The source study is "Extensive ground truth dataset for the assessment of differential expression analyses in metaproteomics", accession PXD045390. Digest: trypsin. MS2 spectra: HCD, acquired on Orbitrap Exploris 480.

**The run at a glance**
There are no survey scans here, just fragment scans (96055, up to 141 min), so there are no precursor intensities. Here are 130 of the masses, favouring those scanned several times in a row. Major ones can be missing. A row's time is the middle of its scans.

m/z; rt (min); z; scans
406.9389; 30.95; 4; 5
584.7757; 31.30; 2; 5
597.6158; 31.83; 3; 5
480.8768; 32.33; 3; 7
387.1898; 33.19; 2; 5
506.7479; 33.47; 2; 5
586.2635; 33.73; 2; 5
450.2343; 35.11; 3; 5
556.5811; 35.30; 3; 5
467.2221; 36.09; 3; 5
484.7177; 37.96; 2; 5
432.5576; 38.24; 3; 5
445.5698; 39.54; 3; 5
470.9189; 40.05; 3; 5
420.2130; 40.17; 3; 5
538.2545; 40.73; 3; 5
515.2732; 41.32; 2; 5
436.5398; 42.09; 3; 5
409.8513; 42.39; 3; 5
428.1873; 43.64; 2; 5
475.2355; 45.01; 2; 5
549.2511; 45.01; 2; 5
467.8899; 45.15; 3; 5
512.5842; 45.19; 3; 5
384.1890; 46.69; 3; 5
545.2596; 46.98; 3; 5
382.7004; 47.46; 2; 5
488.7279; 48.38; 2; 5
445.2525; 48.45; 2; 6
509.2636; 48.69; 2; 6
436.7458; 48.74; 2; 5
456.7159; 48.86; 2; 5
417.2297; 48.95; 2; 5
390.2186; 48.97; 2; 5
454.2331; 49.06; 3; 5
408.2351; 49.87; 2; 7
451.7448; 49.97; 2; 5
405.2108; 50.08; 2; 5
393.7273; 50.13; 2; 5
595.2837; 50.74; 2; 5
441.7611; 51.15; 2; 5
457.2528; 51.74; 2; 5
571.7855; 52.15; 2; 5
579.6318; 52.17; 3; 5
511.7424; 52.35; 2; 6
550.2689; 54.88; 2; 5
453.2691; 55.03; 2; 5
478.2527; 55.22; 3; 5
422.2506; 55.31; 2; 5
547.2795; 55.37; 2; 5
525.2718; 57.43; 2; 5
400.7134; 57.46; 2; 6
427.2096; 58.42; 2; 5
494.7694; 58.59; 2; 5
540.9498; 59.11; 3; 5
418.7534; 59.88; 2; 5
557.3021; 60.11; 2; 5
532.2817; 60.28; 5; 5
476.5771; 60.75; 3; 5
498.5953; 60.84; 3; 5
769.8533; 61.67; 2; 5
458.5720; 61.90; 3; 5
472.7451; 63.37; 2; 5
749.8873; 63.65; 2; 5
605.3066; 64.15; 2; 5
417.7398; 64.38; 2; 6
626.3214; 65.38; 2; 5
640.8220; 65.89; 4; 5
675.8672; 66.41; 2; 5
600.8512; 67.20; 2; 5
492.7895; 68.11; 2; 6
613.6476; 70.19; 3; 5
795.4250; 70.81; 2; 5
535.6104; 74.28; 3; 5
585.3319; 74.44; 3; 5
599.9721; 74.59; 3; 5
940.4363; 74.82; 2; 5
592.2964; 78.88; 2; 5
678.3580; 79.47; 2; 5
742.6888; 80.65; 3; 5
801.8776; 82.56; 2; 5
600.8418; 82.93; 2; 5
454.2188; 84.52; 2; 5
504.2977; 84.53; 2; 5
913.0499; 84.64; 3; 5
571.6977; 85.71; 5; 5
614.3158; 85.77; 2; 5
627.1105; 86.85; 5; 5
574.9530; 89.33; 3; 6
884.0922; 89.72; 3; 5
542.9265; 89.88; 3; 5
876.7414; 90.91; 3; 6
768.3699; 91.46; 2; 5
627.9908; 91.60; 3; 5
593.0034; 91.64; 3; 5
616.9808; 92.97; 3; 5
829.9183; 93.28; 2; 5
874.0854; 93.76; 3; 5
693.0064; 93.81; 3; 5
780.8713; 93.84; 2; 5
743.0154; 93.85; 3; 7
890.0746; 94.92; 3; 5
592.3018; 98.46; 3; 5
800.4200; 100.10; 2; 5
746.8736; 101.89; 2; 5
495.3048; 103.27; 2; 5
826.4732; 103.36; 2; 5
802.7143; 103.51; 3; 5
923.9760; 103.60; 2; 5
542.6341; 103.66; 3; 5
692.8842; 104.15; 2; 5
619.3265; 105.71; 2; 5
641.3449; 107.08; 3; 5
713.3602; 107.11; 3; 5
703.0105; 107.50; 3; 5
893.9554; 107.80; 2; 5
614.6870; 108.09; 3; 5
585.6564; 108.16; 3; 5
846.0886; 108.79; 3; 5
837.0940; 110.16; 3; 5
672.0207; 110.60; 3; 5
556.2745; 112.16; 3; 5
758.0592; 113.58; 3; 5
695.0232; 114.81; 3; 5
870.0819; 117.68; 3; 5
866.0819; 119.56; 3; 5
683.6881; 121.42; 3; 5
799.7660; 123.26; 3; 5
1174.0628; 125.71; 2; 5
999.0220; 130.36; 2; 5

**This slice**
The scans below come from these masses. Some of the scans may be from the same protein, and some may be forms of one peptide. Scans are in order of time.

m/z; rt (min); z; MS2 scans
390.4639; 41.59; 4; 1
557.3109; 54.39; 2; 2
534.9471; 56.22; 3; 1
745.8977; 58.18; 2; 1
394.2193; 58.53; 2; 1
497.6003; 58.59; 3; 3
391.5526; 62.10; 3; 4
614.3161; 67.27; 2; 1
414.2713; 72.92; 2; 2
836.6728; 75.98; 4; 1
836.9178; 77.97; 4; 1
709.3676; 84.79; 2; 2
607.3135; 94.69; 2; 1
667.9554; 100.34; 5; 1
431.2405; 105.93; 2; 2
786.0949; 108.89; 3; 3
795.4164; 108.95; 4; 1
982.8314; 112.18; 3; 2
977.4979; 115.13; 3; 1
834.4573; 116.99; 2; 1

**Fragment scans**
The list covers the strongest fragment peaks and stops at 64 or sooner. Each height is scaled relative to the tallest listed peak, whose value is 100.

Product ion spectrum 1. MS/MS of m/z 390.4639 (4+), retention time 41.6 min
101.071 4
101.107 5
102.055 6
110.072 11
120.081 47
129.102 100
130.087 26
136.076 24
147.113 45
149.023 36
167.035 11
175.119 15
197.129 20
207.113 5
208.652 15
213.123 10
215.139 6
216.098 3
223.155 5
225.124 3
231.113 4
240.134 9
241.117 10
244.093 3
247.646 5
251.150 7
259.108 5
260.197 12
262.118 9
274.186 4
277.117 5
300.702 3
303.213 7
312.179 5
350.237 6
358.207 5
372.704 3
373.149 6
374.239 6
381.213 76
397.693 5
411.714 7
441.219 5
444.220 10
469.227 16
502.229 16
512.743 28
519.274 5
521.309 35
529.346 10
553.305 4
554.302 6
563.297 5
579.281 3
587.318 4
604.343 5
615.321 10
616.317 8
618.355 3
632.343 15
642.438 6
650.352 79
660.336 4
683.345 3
Labelled peaks: imm. Q at 101.071; imm. K at 101.107; imm. Y at 136.076; y1 at 175.119; y3 2+ at 208.652; y2 at 303.213; y5 at 618.355
Top candidate: PADRPIYQSDLKR
P(correct): 40%
Protein: Endolytic murein transglycosylase (pabC, Q1MJ04, Rhizobium johnstonii), if the peptide is right

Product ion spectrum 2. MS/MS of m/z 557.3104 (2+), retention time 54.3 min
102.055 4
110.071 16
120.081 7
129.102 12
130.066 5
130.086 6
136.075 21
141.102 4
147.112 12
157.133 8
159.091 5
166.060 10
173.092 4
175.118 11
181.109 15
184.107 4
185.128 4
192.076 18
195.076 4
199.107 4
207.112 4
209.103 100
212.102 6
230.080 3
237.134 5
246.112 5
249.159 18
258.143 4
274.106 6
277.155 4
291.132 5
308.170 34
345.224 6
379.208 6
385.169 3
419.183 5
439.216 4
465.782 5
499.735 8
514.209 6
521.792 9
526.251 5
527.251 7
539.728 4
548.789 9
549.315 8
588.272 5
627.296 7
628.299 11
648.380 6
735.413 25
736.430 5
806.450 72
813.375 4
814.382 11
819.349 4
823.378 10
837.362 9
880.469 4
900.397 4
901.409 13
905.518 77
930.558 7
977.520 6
Labelled peaks: imm. H at 110.071; imm. F at 120.081; y1 at 175.118; a2 at 181.109; b2 at 209.103; int(HV) at 237.134; int(VAS) at 258.143; b3 at 308.170; b4 at 379.208; y9 2+ at 521.792; y4 at 549.315; y5 at 648.380; y6 at 735.413; y7 at 806.450; y8 at 905.518
Top candidate: AHVASVFLNR
P(correct): 99%
Protein: Endolytic murein transglycosylase (pabC, Q1MJ04, Rhizobium johnstonii)
Another precursor seems to contribute: NPSWTSYEK (2+, m/z 556.25): y1 at 147.112; b2 at 212.102; y3 at 439.216; y4 at 526.251; y5 at 627.296; y6 at 813.375

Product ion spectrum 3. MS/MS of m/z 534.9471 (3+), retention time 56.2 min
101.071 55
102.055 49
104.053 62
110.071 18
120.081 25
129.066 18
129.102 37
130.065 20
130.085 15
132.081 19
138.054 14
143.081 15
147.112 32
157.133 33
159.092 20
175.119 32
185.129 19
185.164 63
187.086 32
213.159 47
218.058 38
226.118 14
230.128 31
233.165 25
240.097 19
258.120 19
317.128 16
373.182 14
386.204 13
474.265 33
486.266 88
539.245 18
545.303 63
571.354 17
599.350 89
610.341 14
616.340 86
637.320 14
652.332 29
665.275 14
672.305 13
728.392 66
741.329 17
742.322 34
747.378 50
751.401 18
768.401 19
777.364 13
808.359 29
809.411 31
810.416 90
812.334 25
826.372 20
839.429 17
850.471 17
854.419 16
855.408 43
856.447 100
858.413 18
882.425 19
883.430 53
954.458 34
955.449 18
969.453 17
Labelled peaks: imm. Q at 101.071; imm. E at 102.055; imm. M at 104.053; y1-H2O at 129.102; y1-NH3 at 130.085; y1 at 147.112; b3 at 373.182; y3-NH3 at 386.204; y4 at 474.265; b4 at 486.266; y5 at 545.303; a5 at 571.354; b5 at 599.350; y6 at 616.340; b6 at 728.392; y7 at 747.378; b7-NH3 at 839.429; b7 at 856.447; y8-NH3 at 858.413
Top candidate: RSEIIEQMAAAQQK
P(correct): 99%
Protein: Endolytic murein transglycosylase (pabC, Q1MJ04, Rhizobium johnstonii)

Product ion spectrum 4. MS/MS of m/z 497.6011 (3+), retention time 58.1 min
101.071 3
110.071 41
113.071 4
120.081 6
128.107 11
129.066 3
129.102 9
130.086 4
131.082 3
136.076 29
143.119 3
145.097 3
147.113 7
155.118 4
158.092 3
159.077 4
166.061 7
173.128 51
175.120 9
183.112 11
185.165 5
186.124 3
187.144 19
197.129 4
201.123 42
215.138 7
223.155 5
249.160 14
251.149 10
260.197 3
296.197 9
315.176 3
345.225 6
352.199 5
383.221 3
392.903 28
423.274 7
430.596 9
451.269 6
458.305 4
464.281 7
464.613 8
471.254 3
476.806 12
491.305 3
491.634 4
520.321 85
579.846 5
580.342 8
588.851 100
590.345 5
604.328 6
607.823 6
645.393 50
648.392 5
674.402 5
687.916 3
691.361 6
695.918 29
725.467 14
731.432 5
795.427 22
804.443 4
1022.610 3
Labelled peaks: imm. H at 110.071; y1-H2O at 129.102; y1-NH3 at 130.086; imm. Y at 136.076; y1 at 147.113; a2 at 249.160; y2 at 260.197; y9 2+ at 471.254; y6 at 604.328; y12 2+ at 607.823; y7 at 691.361; y8 at 804.443
Top candidate: YLTATHLSAGESLK
P(correct): 50%
Could also be: YITATHLSAGESLK, 50%
Mass alone cannot separate the I and L versions.
Protein: Endolytic murein transglycosylase (pabC, Q1MJ04, Rhizobium johnstonii)
Another precursor seems to contribute: VTIHSARPGLIIGR (3+, m/z 497.30): y1 at 175.120; b2 at 201.123; y3 at 345.225; b4 at 451.269; y4 at 458.305; y7 at 725.467

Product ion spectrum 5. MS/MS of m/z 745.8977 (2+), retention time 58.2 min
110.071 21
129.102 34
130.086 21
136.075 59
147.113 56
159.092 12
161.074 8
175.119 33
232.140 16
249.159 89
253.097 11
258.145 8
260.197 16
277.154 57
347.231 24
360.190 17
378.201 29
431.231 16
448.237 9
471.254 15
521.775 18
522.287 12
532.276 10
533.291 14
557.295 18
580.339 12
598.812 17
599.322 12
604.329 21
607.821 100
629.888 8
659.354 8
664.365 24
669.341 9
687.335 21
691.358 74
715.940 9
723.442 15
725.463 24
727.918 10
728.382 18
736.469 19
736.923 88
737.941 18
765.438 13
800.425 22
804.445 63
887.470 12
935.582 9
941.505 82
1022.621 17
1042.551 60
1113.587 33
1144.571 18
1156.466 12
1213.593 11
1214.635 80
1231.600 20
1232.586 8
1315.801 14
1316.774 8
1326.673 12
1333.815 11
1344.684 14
Labelled peaks: imm. H at 110.071; y1-H2O at 129.102; y1-NH3 at 130.086; imm. Y at 136.075; y1 at 147.113; a2 at 249.159; y2 at 260.197; b2 at 277.154; y3 at 347.231; b3-H2O at 360.190; b3 at 378.201; b4-H2O at 431.231; y9 2+ at 471.254; y10 2+ at 521.775; b5-H2O at 532.276; y5 at 533.291; y11 2+ at 557.295; y12-H2O 2+ at 598.812; y6 at 604.329; y12 2+ at 607.821; y13 2+ at 664.365; b6-H2O at 669.341; y7 at 691.358; b7 at 800.425; y8 at 804.445; b8 at 887.470; y9 at 941.505; y10 at 1042.551; y11 at 1113.587; b11 at 1144.571; b12-H2O at 1213.593; y12 at 1214.635; b12 at 1231.600; b13-H2O at 1326.673; b13 at 1344.684
Top candidate: YLTATHLSAGESLK
P(correct): 50%
Could also be: YITATHLSAGESLK, 50%
Mass alone cannot separate the I and L versions.
Protein: Endolytic murein transglycosylase (pabC, Q1MJ04, Rhizobium johnstonii)

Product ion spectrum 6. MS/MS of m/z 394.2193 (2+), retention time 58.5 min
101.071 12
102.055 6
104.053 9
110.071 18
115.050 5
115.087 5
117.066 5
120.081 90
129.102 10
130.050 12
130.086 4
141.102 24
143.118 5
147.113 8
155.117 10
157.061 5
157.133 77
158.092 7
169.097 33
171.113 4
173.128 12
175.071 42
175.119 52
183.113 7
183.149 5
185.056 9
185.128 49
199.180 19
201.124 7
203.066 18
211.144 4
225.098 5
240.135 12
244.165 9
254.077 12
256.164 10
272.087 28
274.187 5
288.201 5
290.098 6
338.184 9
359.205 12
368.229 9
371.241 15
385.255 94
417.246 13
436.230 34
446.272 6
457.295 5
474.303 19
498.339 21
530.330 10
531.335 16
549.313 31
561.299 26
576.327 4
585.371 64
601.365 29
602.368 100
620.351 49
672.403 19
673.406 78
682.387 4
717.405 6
Labelled peaks: y1-NH3 at 158.092; a2 at 175.071; y1 at 175.119; b2-H2O at 185.056; b2 at 203.066; b3-H2O at 272.087; y2 at 288.201; b3 at 290.098; y3-NH3 at 368.229; y3 at 385.255; y4 at 498.339; y5 at 585.371; y6 at 672.403
Top candidate: DSSLPLR
P(correct): 99%
Protein: Endolytic murein transglycosylase (pabC, Q1MJ04, Rhizobium johnstonii)
Another precursor seems to contribute: APAIGFGR (2+, m/z 394.72): b2 at 169.097; b3 at 240.135; y4 at 436.230; y5 at 549.313; y6 at 620.351; y7 at 717.405

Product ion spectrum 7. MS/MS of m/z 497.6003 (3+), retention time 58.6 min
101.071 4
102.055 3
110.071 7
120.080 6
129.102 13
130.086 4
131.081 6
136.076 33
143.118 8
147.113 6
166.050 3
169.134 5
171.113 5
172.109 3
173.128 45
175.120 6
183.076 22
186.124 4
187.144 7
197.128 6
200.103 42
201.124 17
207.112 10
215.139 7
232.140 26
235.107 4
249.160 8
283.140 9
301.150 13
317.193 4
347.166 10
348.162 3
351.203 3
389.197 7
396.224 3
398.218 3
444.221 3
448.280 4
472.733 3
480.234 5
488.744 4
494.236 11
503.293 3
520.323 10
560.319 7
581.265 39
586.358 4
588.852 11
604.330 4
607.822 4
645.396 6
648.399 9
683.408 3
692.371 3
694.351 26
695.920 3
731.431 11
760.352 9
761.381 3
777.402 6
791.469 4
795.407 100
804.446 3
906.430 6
Labelled peaks: imm. E at 102.055; imm. H at 110.071; y1-H2O at 129.102; y1-NH3 at 130.086; imm. Y at 136.076; y1 at 147.113; a2 at 249.160; y6 at 604.330; y12 2+ at 607.822; y8 at 804.446
Top candidate: YLTATHLSAGESLK
P(correct): 45%
Could also be: YITATHLSAGESLK, 45%
Mass alone cannot separate the I and L versions.
Protein: Endolytic murein transglycosylase (pabC, Q1MJ04, Rhizobium johnstonii)

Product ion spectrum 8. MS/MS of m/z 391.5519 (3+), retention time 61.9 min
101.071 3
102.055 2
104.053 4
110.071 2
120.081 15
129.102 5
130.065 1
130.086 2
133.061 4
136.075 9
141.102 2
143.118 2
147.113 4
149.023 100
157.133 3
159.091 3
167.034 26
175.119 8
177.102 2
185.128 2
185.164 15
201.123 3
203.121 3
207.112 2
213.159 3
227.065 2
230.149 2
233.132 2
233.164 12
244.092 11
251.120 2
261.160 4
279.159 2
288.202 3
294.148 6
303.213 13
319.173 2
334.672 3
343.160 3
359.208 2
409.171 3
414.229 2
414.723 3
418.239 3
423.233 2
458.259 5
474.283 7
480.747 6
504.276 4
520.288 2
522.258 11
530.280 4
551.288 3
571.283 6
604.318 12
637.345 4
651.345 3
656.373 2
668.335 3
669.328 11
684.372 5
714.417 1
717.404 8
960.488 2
Labelled peaks: imm. Q at 101.071; imm. W at 159.091; y1 at 175.119; a2 at 185.164; b2 at 213.159; y4-NH3 2+ at 294.148; y2 at 303.213; int(VDQ) at 343.160; y5 2+ at 359.208; y6-H2O 2+ at 414.229; y6-NH3 2+ at 414.723; y3 at 418.239; y6 2+ at 423.233; y7 2+ at 480.747; y8 2+ at 530.280; y4 at 604.318; y5 at 717.404; y7 at 960.488
Top candidate: LVDQIWDKR
P(correct): 50%
Could also be: IVDQIWDKR, 50%
Mass alone cannot separate the I and L versions.
Protein: Endolytic murein transglycosylase (pabC, Q1MJ04, Rhizobium johnstonii)

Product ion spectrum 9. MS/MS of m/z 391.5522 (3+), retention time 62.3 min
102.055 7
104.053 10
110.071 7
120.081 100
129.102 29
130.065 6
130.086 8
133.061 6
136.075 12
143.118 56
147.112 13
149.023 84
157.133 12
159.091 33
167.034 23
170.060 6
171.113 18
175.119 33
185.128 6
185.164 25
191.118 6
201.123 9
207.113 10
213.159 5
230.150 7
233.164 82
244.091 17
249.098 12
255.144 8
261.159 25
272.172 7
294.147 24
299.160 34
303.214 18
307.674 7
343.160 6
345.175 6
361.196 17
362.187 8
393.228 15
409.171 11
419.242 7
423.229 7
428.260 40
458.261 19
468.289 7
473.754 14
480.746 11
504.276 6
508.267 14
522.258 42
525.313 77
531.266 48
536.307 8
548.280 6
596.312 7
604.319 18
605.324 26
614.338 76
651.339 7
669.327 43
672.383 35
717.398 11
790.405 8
Labelled peaks: imm. W at 159.091; y1 at 175.119; a2 at 185.164; b2 at 213.159; y4-NH3 2+ at 294.147; y2 at 303.214; y6 2+ at 423.229; y7 2+ at 480.746; y4 at 604.319; y5 at 717.398
Top candidate: LVDQIWDKR
P(correct): 45%
Could also be: IVDQIWDKR, 45%
Mass alone cannot separate the I and L versions.
Protein: Endolytic murein transglycosylase (pabC, Q1MJ04, Rhizobium johnstonii)

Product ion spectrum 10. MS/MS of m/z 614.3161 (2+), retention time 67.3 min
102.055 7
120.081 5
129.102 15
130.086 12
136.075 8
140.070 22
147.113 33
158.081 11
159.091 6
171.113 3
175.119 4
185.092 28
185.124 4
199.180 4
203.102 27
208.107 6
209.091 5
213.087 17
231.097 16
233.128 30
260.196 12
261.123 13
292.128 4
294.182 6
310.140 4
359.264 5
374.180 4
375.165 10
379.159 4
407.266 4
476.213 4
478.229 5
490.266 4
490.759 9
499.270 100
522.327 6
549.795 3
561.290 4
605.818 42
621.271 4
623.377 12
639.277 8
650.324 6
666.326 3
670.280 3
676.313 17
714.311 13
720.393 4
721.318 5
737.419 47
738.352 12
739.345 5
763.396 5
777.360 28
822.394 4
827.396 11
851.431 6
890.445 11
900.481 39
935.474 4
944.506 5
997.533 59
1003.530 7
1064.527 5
Labelled peaks: a1 at 102.055; y1-H2O at 129.102; y1-NH3 at 130.086; imm. Y at 136.075; y1 at 147.113; a2 at 203.102; b2-H2O at 213.087; b2 at 231.097; int(PY-CO) at 233.128; y2 at 260.196; int(PY) at 261.123; b3-H2O at 310.140; y3 at 359.264; int(PYN) at 375.165; int(YNT) at 379.159; int(TPYN) at 476.213; int(NTYV) at 478.229; y8-H2O 2+ at 490.266; y8-NH3 2+ at 490.759; y8 2+ at 499.270; y4 at 522.327; y9 2+ at 549.795; y5 at 623.377; int(PYNTY) at 639.277; y6-NH3 at 720.393; y6 at 737.419; y7 at 900.481; y8 at 997.533
Top candidate: ETPYNTYVIK
P(correct): 99%
Protein: Endolytic murein transglycosylase (pabC, Q1MJ04, Rhizobium johnstonii)

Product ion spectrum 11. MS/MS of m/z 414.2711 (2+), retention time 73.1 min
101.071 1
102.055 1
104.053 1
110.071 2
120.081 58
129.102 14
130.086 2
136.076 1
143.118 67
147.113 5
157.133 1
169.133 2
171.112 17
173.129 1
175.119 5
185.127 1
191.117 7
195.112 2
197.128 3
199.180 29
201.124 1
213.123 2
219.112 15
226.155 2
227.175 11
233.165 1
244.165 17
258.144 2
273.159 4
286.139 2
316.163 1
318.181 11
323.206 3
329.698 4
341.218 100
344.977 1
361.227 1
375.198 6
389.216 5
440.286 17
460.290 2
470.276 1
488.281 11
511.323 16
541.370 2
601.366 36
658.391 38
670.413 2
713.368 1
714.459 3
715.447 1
Labelled peaks: no ion series assigned
Top candidate: no peptide assigned
Part of the spectrum fits: GLFAVPPK (2+, m/z 414.75): y1 at 147.113; b2 at 171.112; y2 at 244.165; b3 at 318.181; y3 at 341.218; b4 at 389.216; y4 at 440.286; y5 at 511.323; y6 at 658.391

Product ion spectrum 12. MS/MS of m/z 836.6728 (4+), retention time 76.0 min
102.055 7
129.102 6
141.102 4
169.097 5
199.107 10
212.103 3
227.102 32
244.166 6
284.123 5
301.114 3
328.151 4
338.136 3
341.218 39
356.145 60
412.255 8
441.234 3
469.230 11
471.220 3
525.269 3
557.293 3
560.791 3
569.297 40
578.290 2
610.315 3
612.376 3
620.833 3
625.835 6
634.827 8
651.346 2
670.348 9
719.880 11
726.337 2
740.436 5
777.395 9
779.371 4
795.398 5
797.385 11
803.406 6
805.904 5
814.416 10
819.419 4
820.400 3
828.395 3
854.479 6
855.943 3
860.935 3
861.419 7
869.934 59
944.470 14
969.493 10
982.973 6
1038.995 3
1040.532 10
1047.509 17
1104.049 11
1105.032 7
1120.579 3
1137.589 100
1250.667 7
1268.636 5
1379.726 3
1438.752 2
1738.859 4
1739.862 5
Labelled peaks: imm. E at 102.055; y1-H2O at 129.102; int(PA-CO) at 141.102; int(PA) at 169.097; int(PE-CO) at 199.107; int(PN) at 212.103; int(PE) at 227.102; y2 at 244.166; int(PAD) at 284.123; int(DGQ) at 301.114; int(PEE-H2O) at 338.136; y3 at 341.218; int(PEE) at 356.145; y4 at 412.255; int(PEEL) at 469.230; b5 at 557.293; y12-NH3 2+ at 560.791; y12 2+ at 569.297; b11 2+ at 578.290; int(PNIAVD) at 610.315; y6 at 612.376; y13 2+ at 625.835; b12 2+ at 634.827; b13 2+ at 670.348; b14 2+ at 719.880; y8 at 740.436; b15 2+ at 777.395; b16-NH3 2+ at 797.385; y16 2+ at 803.406; b16 2+ at 805.904; y9 at 854.479; b17-H2O 2+ at 860.935; b17-NH3 2+ at 861.419; b17 2+ at 869.934; b9 at 944.470; y10 at 969.493; b19 2+ at 982.973; b20-NH3 2+ at 1038.995; y11 at 1040.532; b20 2+ at 1047.509; b21 2+ at 1104.049; y12-NH3 at 1120.579; y12 at 1137.589; y13 at 1250.667; b12 at 1268.636; y14 at 1379.726; b14 at 1438.752; b17 at 1738.859; b17 13C at 1739.862
Top candidate: KLEADKGSDPNIAVDGQPEELPADNGATVAPPK
P(correct): 99%
Protein: Endolytic murein transglycosylase (pabC, Q1MJ04, Rhizobium johnstonii)

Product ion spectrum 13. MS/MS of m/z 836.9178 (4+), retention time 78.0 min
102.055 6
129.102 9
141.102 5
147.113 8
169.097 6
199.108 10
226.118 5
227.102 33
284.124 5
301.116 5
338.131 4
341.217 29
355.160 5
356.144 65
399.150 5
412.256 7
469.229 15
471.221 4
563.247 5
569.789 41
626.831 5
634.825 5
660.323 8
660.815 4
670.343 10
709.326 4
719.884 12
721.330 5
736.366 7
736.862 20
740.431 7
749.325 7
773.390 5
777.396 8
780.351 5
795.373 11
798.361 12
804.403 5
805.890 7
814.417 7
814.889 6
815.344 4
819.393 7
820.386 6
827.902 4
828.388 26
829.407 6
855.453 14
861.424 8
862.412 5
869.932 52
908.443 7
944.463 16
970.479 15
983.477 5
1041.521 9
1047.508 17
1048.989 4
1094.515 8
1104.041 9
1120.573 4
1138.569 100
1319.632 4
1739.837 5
Relative to scan 12, this peptide measures about 0.98 Da heavier. Recurring here: that scan's b15 2+, b16 2+, b17 2+, b20 2+, b21 2+, y3, y4 and y8. Moved by the same mass, divided by the ion's charge: that scan's y9 to 855.453, y10 to 970.479, y12 to 1138.569, y12 2+ to 569.789.
Labelled peaks: imm. E at 102.055; y1-H2O at 129.102; int(PA-CO) at 141.102; y1 at 147.113; int(PA) at 169.097; int(PE-CO) at 199.108; int(QP) at 226.118; int(PE) at 227.102; int(PAD) at 284.124; int(DGQ) at 301.116; int(PEE-H2O) at 338.131; y3 at 341.217; int(QPE) at 355.160; int(PEE) at 356.144; int(PADN[+0.9840]) at 399.150; y4 at 412.256; int(PEEL) at 469.229; y12 2+ at 569.789; b12 2+ at 634.825; b13 2+ at 670.343; b14 2+ at 719.884; b21 3+ at 736.366; y8 at 740.431; b15 2+ at 777.396; y16-NH3 2+ at 795.373; b16 2+ at 805.890; y9 at 855.453; b17-NH3 2+ at 861.424; b17 2+ at 869.932; b9 at 944.463; y10 at 970.479; b10 at 1041.521; b20 2+ at 1047.508; b21 2+ at 1104.041; y12-H2O at 1120.573; y12 at 1138.569
Top candidate: KLEADKGSDPNIAVDGQPEELPADN[+0.9840]GATVAPPK
P(correct): 98%
Protein: Endolytic murein transglycosylase (pabC, Q1MJ04, Rhizobium johnstonii)

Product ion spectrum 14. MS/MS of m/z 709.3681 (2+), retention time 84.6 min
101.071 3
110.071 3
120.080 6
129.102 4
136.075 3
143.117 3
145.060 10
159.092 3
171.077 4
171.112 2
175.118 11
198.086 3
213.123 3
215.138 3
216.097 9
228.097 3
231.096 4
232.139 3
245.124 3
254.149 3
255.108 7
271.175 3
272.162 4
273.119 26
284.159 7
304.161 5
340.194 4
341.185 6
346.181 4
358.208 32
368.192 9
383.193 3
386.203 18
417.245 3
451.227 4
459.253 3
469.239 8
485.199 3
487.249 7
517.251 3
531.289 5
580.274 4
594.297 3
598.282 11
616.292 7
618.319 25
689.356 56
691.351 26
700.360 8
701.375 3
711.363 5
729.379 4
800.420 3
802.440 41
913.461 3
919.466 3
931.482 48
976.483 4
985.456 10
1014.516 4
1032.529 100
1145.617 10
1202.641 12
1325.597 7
Labelled peaks: int(GL-CO) at 143.117; b2 at 145.060; int(GL) at 171.112; y1 at 175.118; b3-H2O at 198.086; int(LT) at 215.138; b3 at 216.097; int(TE) at 231.096; a4 at 245.124; int(GLT-H2O) at 254.149; b4-H2O at 255.108; int(GLT) at 272.162; b4 at 273.119; y2 at 304.161; a5 at 358.208; b5-H2O at 368.192; b5 at 386.203; y3 at 417.245; a6 at 459.253; b6-H2O at 469.239; b6 at 487.249; y4 at 531.289; b7-H2O at 598.282; b7 at 616.292; y5 at 618.319; y6 at 689.356; precursor-H2O 2+ at 700.360; b8-H2O at 711.363; b8 at 729.379; b9 at 800.420; y7 at 802.440; y8 at 931.482; y9-H2O at 1014.516; y9 at 1032.529; y10 at 1145.617; y11 at 1202.641
Top candidate: SGAGLTEIASNLER
P(correct): 99%
Protein: Endolytic murein transglycosylase (pabC, Q1MJ04, Rhizobium johnstonii)
Another precursor seems to contribute: ADLIDRADDPAGDLPYGAQR (3+, m/z 710.35): y5 at 594.297; y6 at 691.351; y8 at 919.466; y9 at 976.483; b9 at 985.456; b13 at 1325.597

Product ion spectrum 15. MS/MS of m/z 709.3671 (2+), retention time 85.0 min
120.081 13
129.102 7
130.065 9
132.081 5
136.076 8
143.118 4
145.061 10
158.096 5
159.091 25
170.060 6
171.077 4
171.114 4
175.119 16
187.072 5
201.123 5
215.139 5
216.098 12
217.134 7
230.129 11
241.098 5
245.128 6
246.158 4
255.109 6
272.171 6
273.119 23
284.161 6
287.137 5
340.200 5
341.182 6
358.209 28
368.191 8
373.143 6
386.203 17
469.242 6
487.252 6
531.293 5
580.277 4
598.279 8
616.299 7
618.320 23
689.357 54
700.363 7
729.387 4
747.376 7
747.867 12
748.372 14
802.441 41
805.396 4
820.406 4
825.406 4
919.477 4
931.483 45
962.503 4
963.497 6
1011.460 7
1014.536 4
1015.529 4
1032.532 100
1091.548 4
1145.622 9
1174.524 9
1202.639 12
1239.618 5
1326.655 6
The same precursor as scan 14 and at about the same time. Shared peaks include scan 14's y4, y5, y6, y7, y8, y9, y10 and y11.
Labelled peaks: int(GL-CO) at 143.118; b2 at 145.061; int(GL) at 171.114; y1 at 175.119; int(LT) at 215.139; b3 at 216.098; b4-H2O at 255.109; b4 at 273.119; y2-NH3 at 287.137; a5 at 358.209; b5-H2O at 368.191; b5 at 386.203; b6-H2O at 469.242; b6 at 487.252; y4 at 531.293; b7-H2O at 598.279; b7 at 616.299; y5 at 618.320; y6 at 689.357; precursor-H2O 2+ at 700.363; y7 at 802.441; y8 at 931.483; y9 at 1032.532; y10 at 1145.622; y11 at 1202.639
Top candidate: SGAGLTEIASNLER
P(correct): 99%
Protein: Endolytic murein transglycosylase (pabC, Q1MJ04, Rhizobium johnstonii)

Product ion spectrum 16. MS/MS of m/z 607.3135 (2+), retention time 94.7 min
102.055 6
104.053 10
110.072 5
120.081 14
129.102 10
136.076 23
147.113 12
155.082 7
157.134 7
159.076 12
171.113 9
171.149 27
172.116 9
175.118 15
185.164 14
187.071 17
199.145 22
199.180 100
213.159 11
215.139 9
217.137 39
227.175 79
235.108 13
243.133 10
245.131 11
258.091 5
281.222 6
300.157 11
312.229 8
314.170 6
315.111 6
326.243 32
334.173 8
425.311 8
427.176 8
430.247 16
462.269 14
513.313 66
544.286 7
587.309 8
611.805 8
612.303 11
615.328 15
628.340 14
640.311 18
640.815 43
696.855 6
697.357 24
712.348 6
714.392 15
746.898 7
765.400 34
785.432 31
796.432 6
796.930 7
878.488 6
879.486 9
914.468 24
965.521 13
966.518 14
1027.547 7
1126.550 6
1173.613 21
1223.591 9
Labelled peaks: imm. E at 102.055; y1-H2O at 129.102; y1 at 147.113; a2 at 159.076; b2 at 187.071; b3 at 300.157; y3 at 430.247; y4 at 544.286; y5 at 615.328; y6-NH3 at 697.357; y6 at 714.392; y7 at 785.432; y8 at 914.468; y9 at 1027.547
Top candidate: DALEAVANPWK
P(correct): 99%
Protein: Endolytic murein transglycosylase (pabC, Q1MJ04, Rhizobium johnstonii)
Another precursor seems to contribute: LIVVIGPC[+57.0215]SIHDPVAAR (3+, m/z 606.34): y1 at 175.118; b2 at 227.175; b3 at 326.243; b4 at 425.311; y5 at 513.313; y6 at 628.340; y7 at 765.400; y8 at 878.488; y9 at 965.521

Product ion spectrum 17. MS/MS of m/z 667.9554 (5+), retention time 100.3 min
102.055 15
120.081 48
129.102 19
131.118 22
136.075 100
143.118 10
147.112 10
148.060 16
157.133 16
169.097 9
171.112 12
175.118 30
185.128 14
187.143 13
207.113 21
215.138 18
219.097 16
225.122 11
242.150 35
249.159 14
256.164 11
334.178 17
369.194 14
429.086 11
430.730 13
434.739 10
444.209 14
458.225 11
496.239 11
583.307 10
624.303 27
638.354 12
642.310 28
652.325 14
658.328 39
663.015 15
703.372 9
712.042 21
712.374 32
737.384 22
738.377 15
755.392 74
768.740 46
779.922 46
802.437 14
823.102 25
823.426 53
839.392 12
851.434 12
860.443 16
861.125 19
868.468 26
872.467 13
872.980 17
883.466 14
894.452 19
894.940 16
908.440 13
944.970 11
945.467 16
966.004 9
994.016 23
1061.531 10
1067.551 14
Labelled peaks: imm. E at 102.055; imm. F at 120.081; imm. Y at 136.075; int(GL-CO) at 143.118; int(PA) at 169.097; int(GL) at 171.112; y1 at 175.118; int(TI-CO) at 187.143; int(TI) at 215.138; b2-NH3 at 225.122; b2 at 242.150; int(IYG) at 334.178; b4 at 444.209; b6-H2O at 624.303; y10 2+ at 638.354; b6 at 642.310; y18 3+ at 663.015; y19 3+ at 712.042; y19 3+ 13C at 712.374; b7-H2O at 737.384; b7-NH3 at 738.377; b7 at 755.392; y21 3+ at 768.740; y13 2+ at 779.922; y22 3+ at 823.102; b8-NH3 at 851.434; b8 at 868.468; y15 2+ at 872.467; y18 2+ at 994.016; y19 2+ at 1067.551
Top candidate: LQSDPTIIYGLFGGEGKPADRPIYQSDLKR with an M+1 precursor
P(correct): 90%
Protein: Endolytic murein transglycosylase (pabC, Q1MJ04, Rhizobium johnstonii)

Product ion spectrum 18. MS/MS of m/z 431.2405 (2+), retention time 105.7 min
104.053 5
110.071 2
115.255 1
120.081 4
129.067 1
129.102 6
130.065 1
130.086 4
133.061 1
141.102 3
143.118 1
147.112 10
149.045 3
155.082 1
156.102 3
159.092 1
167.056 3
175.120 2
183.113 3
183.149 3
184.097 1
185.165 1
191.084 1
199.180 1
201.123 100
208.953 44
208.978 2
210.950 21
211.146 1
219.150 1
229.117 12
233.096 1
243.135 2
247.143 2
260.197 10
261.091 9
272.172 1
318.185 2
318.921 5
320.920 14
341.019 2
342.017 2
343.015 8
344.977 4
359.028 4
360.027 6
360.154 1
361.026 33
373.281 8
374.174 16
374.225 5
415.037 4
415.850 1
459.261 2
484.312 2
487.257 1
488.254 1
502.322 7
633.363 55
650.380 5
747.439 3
Labelled peaks: imm. M at 104.053; y1-H2O at 129.102; y1-NH3 at 130.086; y1 at 147.112; a2 at 201.123; b2 at 229.117; int(ME-CO) at 233.096; int(EL) at 243.135; y2 at 260.197; int(ME) at 261.091; b3 at 360.154; y3 at 373.281; int(IME) at 374.174; y4-H2O at 484.312; int(IMEL) at 487.257; y4 at 502.322; y5 at 633.363
Top candidate: DIMELLK
P(correct): 99%
Protein: Endolytic murein transglycosylase (pabC, Q1MJ04, Rhizobium johnstonii)

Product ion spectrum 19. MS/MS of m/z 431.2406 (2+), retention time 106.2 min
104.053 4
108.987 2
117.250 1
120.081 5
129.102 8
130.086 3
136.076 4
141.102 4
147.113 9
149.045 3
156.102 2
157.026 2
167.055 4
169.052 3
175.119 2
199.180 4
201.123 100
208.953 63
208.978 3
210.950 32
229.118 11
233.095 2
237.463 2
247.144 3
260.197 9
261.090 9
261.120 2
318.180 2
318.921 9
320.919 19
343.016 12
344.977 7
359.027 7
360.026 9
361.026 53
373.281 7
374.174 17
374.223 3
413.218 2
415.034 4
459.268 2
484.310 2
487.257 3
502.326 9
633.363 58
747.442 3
Same precursor as scan 18 and at about the same time. The peaks in common include scan 18's b2, y1, y2, y3, y4 and y5.
Labelled peaks: imm. M at 104.053; y1-H2O at 129.102; y1-NH3 at 130.086; y1 at 147.113; a2 at 201.123; b2 at 229.118; int(ME-CO) at 233.095; y2 at 260.197; int(ME) at 261.090; y3 at 373.281; int(IME) at 374.174; y4-H2O at 484.310; int(IMEL) at 487.257; y4 at 502.326; y5 at 633.363
Top candidate: DIMELLK
P(correct): 98%
Protein: Endolytic murein transglycosylase (pabC, Q1MJ04, Rhizobium johnstonii)

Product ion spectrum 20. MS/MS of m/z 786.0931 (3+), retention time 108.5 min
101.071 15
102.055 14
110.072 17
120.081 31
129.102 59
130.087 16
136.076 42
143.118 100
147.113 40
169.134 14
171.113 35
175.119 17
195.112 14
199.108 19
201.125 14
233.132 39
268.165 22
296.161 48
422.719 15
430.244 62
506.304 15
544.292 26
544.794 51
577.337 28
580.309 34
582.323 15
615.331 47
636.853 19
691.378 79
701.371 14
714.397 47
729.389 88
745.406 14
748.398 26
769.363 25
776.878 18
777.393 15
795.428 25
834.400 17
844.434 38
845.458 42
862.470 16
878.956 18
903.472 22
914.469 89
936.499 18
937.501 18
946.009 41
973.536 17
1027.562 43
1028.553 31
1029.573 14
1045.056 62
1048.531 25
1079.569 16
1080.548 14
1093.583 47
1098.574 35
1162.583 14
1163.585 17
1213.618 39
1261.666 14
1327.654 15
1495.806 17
Relative to scan 16, the neutral mass is about 1142.65 Da heavier. Shared peaks include scan 16's y1, y3, y4, y5, y6, y8 and y9.
Labelled peaks: imm. E at 102.055; y1-H2O at 129.102; y1-NH3 at 130.087; a2 at 143.118; y1 at 147.113; b2 at 171.113; int(PP) at 195.112; int(PT) at 199.108; b3 at 268.165; int(PPT) at 296.161; y3 at 430.244; y4 at 544.292; int(PPTPIA) at 577.337; int(PGKDAL) at 582.323; y5 at 615.331; y6 at 714.397; y21 3+ at 729.389; y14 2+ at 748.398; b18-H2O 2+ at 862.470; y8 at 914.469; y18-NH3 2+ at 937.501; y18 2+ at 946.009; y9 at 1027.562; y20 2+ at 1045.056; y21 2+ at 1093.583; y10 at 1098.574; y11 at 1213.618; y14 at 1495.806
Top candidate: GLPPTPIANPGKDALEAVANPWK
P(correct): 99%
Protein: Endolytic murein transglycosylase (pabC, Q1MJ04, Rhizobium johnstonii)

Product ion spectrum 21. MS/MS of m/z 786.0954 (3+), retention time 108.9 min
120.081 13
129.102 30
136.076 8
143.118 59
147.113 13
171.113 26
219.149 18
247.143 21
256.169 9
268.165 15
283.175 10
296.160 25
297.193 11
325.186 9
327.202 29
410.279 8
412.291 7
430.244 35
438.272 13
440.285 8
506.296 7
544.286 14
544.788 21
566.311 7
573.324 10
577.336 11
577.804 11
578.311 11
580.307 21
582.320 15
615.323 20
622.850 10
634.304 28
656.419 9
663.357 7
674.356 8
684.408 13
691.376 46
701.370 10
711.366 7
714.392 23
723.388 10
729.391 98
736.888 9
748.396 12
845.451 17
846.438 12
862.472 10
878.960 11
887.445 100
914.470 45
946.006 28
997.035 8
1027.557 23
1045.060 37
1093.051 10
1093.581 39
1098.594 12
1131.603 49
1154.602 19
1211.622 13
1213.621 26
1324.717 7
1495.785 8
Same precursor as scan 20 and at about the same time. Shared peaks include scan 20's y10, y11, y14, y14 2+, y18 2+, y20 2+, y21 2+ and y21 3+.
Labelled peaks: y1-H2O at 129.102; a2 at 143.118; y1 at 147.113; b2 at 171.113; b3 at 268.165; int(PGK) at 283.175; int(PPT) at 296.160; y3 at 430.244; int(PPTPI) at 506.296; y4 at 544.286; int(PPTPIA) at 577.336; int(PGKDAL) at 582.320; y5 at 615.323; y6 at 714.392; y21 3+ at 729.391; y14 2+ at 748.396; b18-H2O 2+ at 862.472; y8 at 914.470; y18 2+ at 946.006; y9 at 1027.557; y20 2+ at 1045.060; y21 2+ at 1093.581; y10 at 1098.594; y11 at 1213.621; y14 at 1495.785
Top candidate: GLPPTPIANPGKDALEAVANPWK
P(correct): 99%
Protein: Endolytic murein transglycosylase (pabC, Q1MJ04, Rhizobium johnstonii)

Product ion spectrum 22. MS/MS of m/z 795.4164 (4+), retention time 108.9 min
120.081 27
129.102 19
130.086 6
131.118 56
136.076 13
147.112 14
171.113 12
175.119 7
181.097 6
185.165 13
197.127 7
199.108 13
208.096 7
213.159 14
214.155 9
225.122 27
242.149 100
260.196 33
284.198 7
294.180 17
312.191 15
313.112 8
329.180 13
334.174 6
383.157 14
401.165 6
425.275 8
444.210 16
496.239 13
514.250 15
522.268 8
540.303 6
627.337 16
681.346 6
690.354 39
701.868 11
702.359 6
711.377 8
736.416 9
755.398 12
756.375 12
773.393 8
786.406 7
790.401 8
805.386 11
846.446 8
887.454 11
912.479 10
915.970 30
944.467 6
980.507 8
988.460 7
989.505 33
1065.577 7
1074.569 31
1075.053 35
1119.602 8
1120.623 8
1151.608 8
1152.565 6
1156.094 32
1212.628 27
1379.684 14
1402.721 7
Labelled peaks: imm. F at 120.081; y1-H2O at 129.102; y1-NH3 at 130.086; imm. Y at 136.076; y1 at 147.112; int(GL) at 171.113; int(PT-H2O) at 181.097; int(PT) at 199.108; a2 at 214.155; b2-NH3 at 225.122; b2 at 242.149; y2 at 260.196; int(PTI-H2O) at 294.180; int(PTI) at 312.191; b3 at 329.180; int(IYG) at 334.174; int(SDPT) at 401.165; int(PTII) at 425.275; b4 at 444.210; y12 2+ at 701.868; b7 at 755.398; y23 3+ at 846.446; y16 2+ at 887.454; y25 3+ at 912.479; y17 2+ at 915.970; y18-H2O 2+ at 980.507; y18 2+ at 989.505; y20 2+ at 1074.569; y9 at 1119.602; y21 2+ at 1156.094; y22 2+ at 1212.628; y12 at 1402.721
Top candidate: LQSDPTIIYGLFGGEGKPADRPIYQSDLK
P(correct): 99%
Protein: Endolytic murein transglycosylase (pabC, Q1MJ04, Rhizobium johnstonii)

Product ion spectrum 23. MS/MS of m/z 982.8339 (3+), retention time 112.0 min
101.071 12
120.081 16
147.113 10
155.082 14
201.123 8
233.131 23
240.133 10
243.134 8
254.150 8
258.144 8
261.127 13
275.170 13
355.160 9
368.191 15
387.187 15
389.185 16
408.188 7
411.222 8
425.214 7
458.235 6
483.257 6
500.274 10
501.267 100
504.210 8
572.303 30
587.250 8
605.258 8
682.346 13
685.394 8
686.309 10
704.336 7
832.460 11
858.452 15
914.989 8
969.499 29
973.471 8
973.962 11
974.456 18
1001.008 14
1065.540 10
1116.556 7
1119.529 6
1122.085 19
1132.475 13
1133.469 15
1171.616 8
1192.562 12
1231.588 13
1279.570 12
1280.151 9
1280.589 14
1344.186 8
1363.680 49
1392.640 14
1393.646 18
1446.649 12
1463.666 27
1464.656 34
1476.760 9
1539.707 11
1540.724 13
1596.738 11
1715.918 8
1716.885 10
Labelled peaks: imm. Q at 101.071; y1 at 147.113; a2 at 233.131; int(PAA) at 240.133; int(GSL) at 258.144; b2 at 261.127; int(EGSL) at 387.187; b3 at 389.185; y3 at 411.222; b4 at 504.210; b5-H2O at 587.250; b5 at 605.258; y12 2+ at 682.346; b6-H2O at 686.309; b6 at 704.336; y16 2+ at 858.452; y17 2+ at 914.989; y19 2+ at 1001.008; y20 2+ at 1065.540; y21 2+ at 1122.085; y22 2+ at 1171.616; b11 at 1231.588; y12 at 1363.680; y13 at 1476.760; y16 at 1715.918
Top candidate: M[+15.9949]LQDTVLEGDLPAALPTEGSLRPDTYK
P(correct): 99%
Protein: Endolytic murein transglycosylase (pabC, Q1MJ04, Rhizobium johnstonii)

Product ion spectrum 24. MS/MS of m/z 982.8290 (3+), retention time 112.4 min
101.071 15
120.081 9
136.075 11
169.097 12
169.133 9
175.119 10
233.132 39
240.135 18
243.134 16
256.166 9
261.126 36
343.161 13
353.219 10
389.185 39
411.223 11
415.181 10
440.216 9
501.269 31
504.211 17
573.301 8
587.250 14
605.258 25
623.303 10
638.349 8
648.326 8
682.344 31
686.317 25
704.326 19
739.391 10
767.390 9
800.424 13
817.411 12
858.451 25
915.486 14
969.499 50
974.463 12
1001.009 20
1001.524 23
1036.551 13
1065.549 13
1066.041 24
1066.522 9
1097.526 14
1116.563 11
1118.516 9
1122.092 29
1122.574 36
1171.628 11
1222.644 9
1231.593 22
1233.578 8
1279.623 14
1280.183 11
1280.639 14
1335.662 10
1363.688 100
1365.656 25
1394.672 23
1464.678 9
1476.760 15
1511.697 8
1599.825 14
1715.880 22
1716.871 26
The same precursor as scan 23 and at about the same time. Recurring here: scan 23's y12, y12 2+, y13, y16 2+, y19 2+, y20 2+, y21 2+ and y22 2+.
Labelled peaks: imm. Q at 101.071; imm. Y at 136.075; int(PA) at 169.097; a2 at 233.132; int(PAA) at 240.135; int(LE) at 243.134; int(AAL) at 256.166; b2 at 261.126; int(LPAA) at 353.219; b3 at 389.185; y3 at 411.223; int(LEGD) at 415.181; b4-CH4SO at 440.216; b4 at 504.211; b5-H2O at 587.250; b5 at 605.258; y5 at 623.303; y12 2+ at 682.344; b6-H2O at 686.317; b6 at 704.326; b7 at 817.411; y16 2+ at 858.451; y19 2+ at 1001.009; y9 at 1036.551; y20 2+ at 1065.549; y20 2+ 13C at 1066.041; b10 at 1118.516; y21 2+ at 1122.092; y22 2+ at 1171.628; b11 at 1231.593; y12 at 1363.688; y13 at 1476.760; y16 at 1715.880; y16 13C at 1716.871
Top candidate: M[+15.9949]LQDTVLEGDLPAALPTEGSLRPDTYK
P(correct): 99%
Protein: Endolytic murein transglycosylase (pabC, Q1MJ04, Rhizobium johnstonii)

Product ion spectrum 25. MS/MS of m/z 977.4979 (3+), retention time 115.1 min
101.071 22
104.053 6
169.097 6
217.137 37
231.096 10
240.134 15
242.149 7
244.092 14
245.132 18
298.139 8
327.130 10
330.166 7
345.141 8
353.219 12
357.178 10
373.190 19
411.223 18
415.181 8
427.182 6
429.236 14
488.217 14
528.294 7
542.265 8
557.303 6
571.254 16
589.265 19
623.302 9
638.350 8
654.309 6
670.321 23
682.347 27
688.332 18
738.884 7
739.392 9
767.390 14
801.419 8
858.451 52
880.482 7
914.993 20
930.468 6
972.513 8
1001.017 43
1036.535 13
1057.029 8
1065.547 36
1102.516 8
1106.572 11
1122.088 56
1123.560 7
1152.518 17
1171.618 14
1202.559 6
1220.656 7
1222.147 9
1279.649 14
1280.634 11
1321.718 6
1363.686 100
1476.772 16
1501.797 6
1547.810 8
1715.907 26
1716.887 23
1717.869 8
Relative to scan 24, the neutral mass is about 15.99 Da lighter. Recurring here: that scan's y12 2+, y13, y16, y16 2+, y19 2+, y20 2+, y21 2+ and y22 2+. Moved by the same mass: that scan's b2 to 245.132, b3 to 373.190, b4 to 488.217, b5 to 589.265, b6 to 688.332.
Labelled peaks: imm. Q at 101.071; imm. M at 104.053; int(PA) at 169.097; a2 at 217.137; int(TE) at 231.096; int(PAA) at 240.134; int(LQ) at 242.149; int(QD) at 244.092; b2 at 245.132; int(QDT-H2O) at 327.130; int(QDT) at 345.141; int(LPAA) at 353.219; int(LQD) at 357.178; b3 at 373.190; y3 at 411.223; int(LEGD) at 415.181; int(DTVL) at 429.236; b4 at 488.217; b5-H2O at 571.254; b5 at 589.265; y5 at 623.302; b6-H2O at 670.321; y12 2+ at 682.347; b6 at 688.332; y13 2+ at 738.884; y13 2+ 13C at 739.392; b7 at 801.419; y16 2+ at 858.451; y17 2+ at 914.993; b8 at 930.468; y18 2+ at 972.513; y19 2+ at 1001.017; y9 at 1036.535; y20-NH3 2+ at 1057.029; y20 2+ at 1065.547; b10 at 1102.516; y21 2+ at 1122.088; y22 2+ at 1171.618; y23 2+ at 1222.147; y24 2+ at 1279.649; y12 at 1363.686; y13 at 1476.772; y14 at 1547.810; y16 at 1715.907
Top candidate: MLQDTVLEGDLPAALPTEGSLRPDTYK
P(correct): 99%
Protein: Endolytic murein transglycosylase (pabC, Q1MJ04, Rhizobium johnstonii)

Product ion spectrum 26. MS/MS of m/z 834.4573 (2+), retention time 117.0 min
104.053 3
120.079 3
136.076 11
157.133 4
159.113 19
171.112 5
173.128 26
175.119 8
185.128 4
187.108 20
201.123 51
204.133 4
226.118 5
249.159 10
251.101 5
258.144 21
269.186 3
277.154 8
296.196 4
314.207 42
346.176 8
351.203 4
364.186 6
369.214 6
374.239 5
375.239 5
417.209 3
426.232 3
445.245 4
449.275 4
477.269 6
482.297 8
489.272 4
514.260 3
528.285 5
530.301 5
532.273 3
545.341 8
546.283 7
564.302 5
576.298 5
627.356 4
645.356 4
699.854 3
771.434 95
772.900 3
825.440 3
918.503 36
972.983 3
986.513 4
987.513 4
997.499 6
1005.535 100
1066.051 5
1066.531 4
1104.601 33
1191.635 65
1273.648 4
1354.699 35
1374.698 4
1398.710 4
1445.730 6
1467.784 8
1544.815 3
Labelled peaks: imm. F at 120.079; imm. Y at 136.076; int(GL) at 171.112; a2 at 173.128; y1 at 175.119; b2 at 201.123; int(LY-CO) at 249.159; int(YS) at 251.101; int(LY) at 277.154; b3-H2O at 296.196; b3 at 314.207; int(LYS-H2O) at 346.176; int(LYS) at 364.186; y3 at 375.239; a4 at 449.275; b4 at 477.269; y5 at 545.341; b5 at 564.302; b6-H2O at 645.356; y7 at 771.434; precursor-H2O 2+ at 825.440; y8 at 918.503; y9 at 1005.535; y10 at 1104.601; y11 at 1191.635; y12 at 1354.699; y13 at 1467.784
Top candidate: SILYSVSFPEGLTVR
P(correct): 99%
Protein: Endolytic murein transglycosylase (pabC, Q1MJ04, Rhizobium johnstonii)
Another precursor seems to contribute: SVALSVEDGVVATYIHNAVSDGLGK (3+, m/z 834.44): b2 at 187.108; y2 at 204.133; b3 at 258.144; y4 at 374.239; y6 at 576.298; y10 at 997.499; y12 at 1273.648; y13 at 1374.698; y14 at 1445.730

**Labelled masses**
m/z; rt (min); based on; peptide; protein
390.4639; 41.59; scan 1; PADRPIYQSDLKR (only a guess); pabC, if the peptide is right
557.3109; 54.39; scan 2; AHVASVFLNR; pabC
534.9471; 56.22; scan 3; RSEIIEQMAAAQQK; pabC
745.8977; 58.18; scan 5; YLTATHLSAGESLK (I or L uncertain); pabC
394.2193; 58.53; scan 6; DSSLPLR; pabC
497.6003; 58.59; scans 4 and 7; YLTATHLSAGESLK (I or L uncertain); pabC
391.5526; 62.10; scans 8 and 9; LVDQIWDKR (I or L uncertain); pabC
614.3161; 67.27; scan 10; ETPYNTYVIK; pabC
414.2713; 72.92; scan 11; not assigned; -
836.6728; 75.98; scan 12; KLEADKGSDPNIAVDGQPEELPADNGATVAPPK; pabC
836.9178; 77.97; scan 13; KLEADKGSDPNIAVDGQPEELPADN[+0.9840]GATVAPPK; pabC
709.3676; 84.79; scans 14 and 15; SGAGLTEIASNLER; pabC
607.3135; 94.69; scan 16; DALEAVANPWK; pabC
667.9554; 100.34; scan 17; LQSDPTIIYGLFGGEGKPADRPIYQSDLKR with an M+1 precursor; pabC
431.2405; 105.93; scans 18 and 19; DIMELLK; pabC
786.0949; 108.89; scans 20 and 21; GLPPTPIANPGKDALEAVANPWK; pabC
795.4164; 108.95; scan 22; LQSDPTIIYGLFGGEGKPADRPIYQSDLK; pabC
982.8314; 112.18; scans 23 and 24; M[+15.9949]LQDTVLEGDLPAALPTEGSLRPDTYK; pabC
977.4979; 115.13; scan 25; MLQDTVLEGDLPAALPTEGSLRPDTYK; pabC
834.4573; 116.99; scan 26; SILYSVSFPEGLTVR; pabC

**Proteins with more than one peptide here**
- Scans 2, 3, 4, 5, 6, 7, 8, 9, 10, 12, 13, 14, 15, 16, 17, 18, 19, 20, 21, 22, 23, 24, 25 and 26: 15 peptides of Endolytic murein transglycosylase (pabC, Q1MJ04, Rhizobium johnstonii). These scans cover residues 91-104, 116-129, 143-149, 153-167, 173-199, 206-235, 258-267, 274-336 and 368-400 of its 405 residues. Scan 1 may belong here too.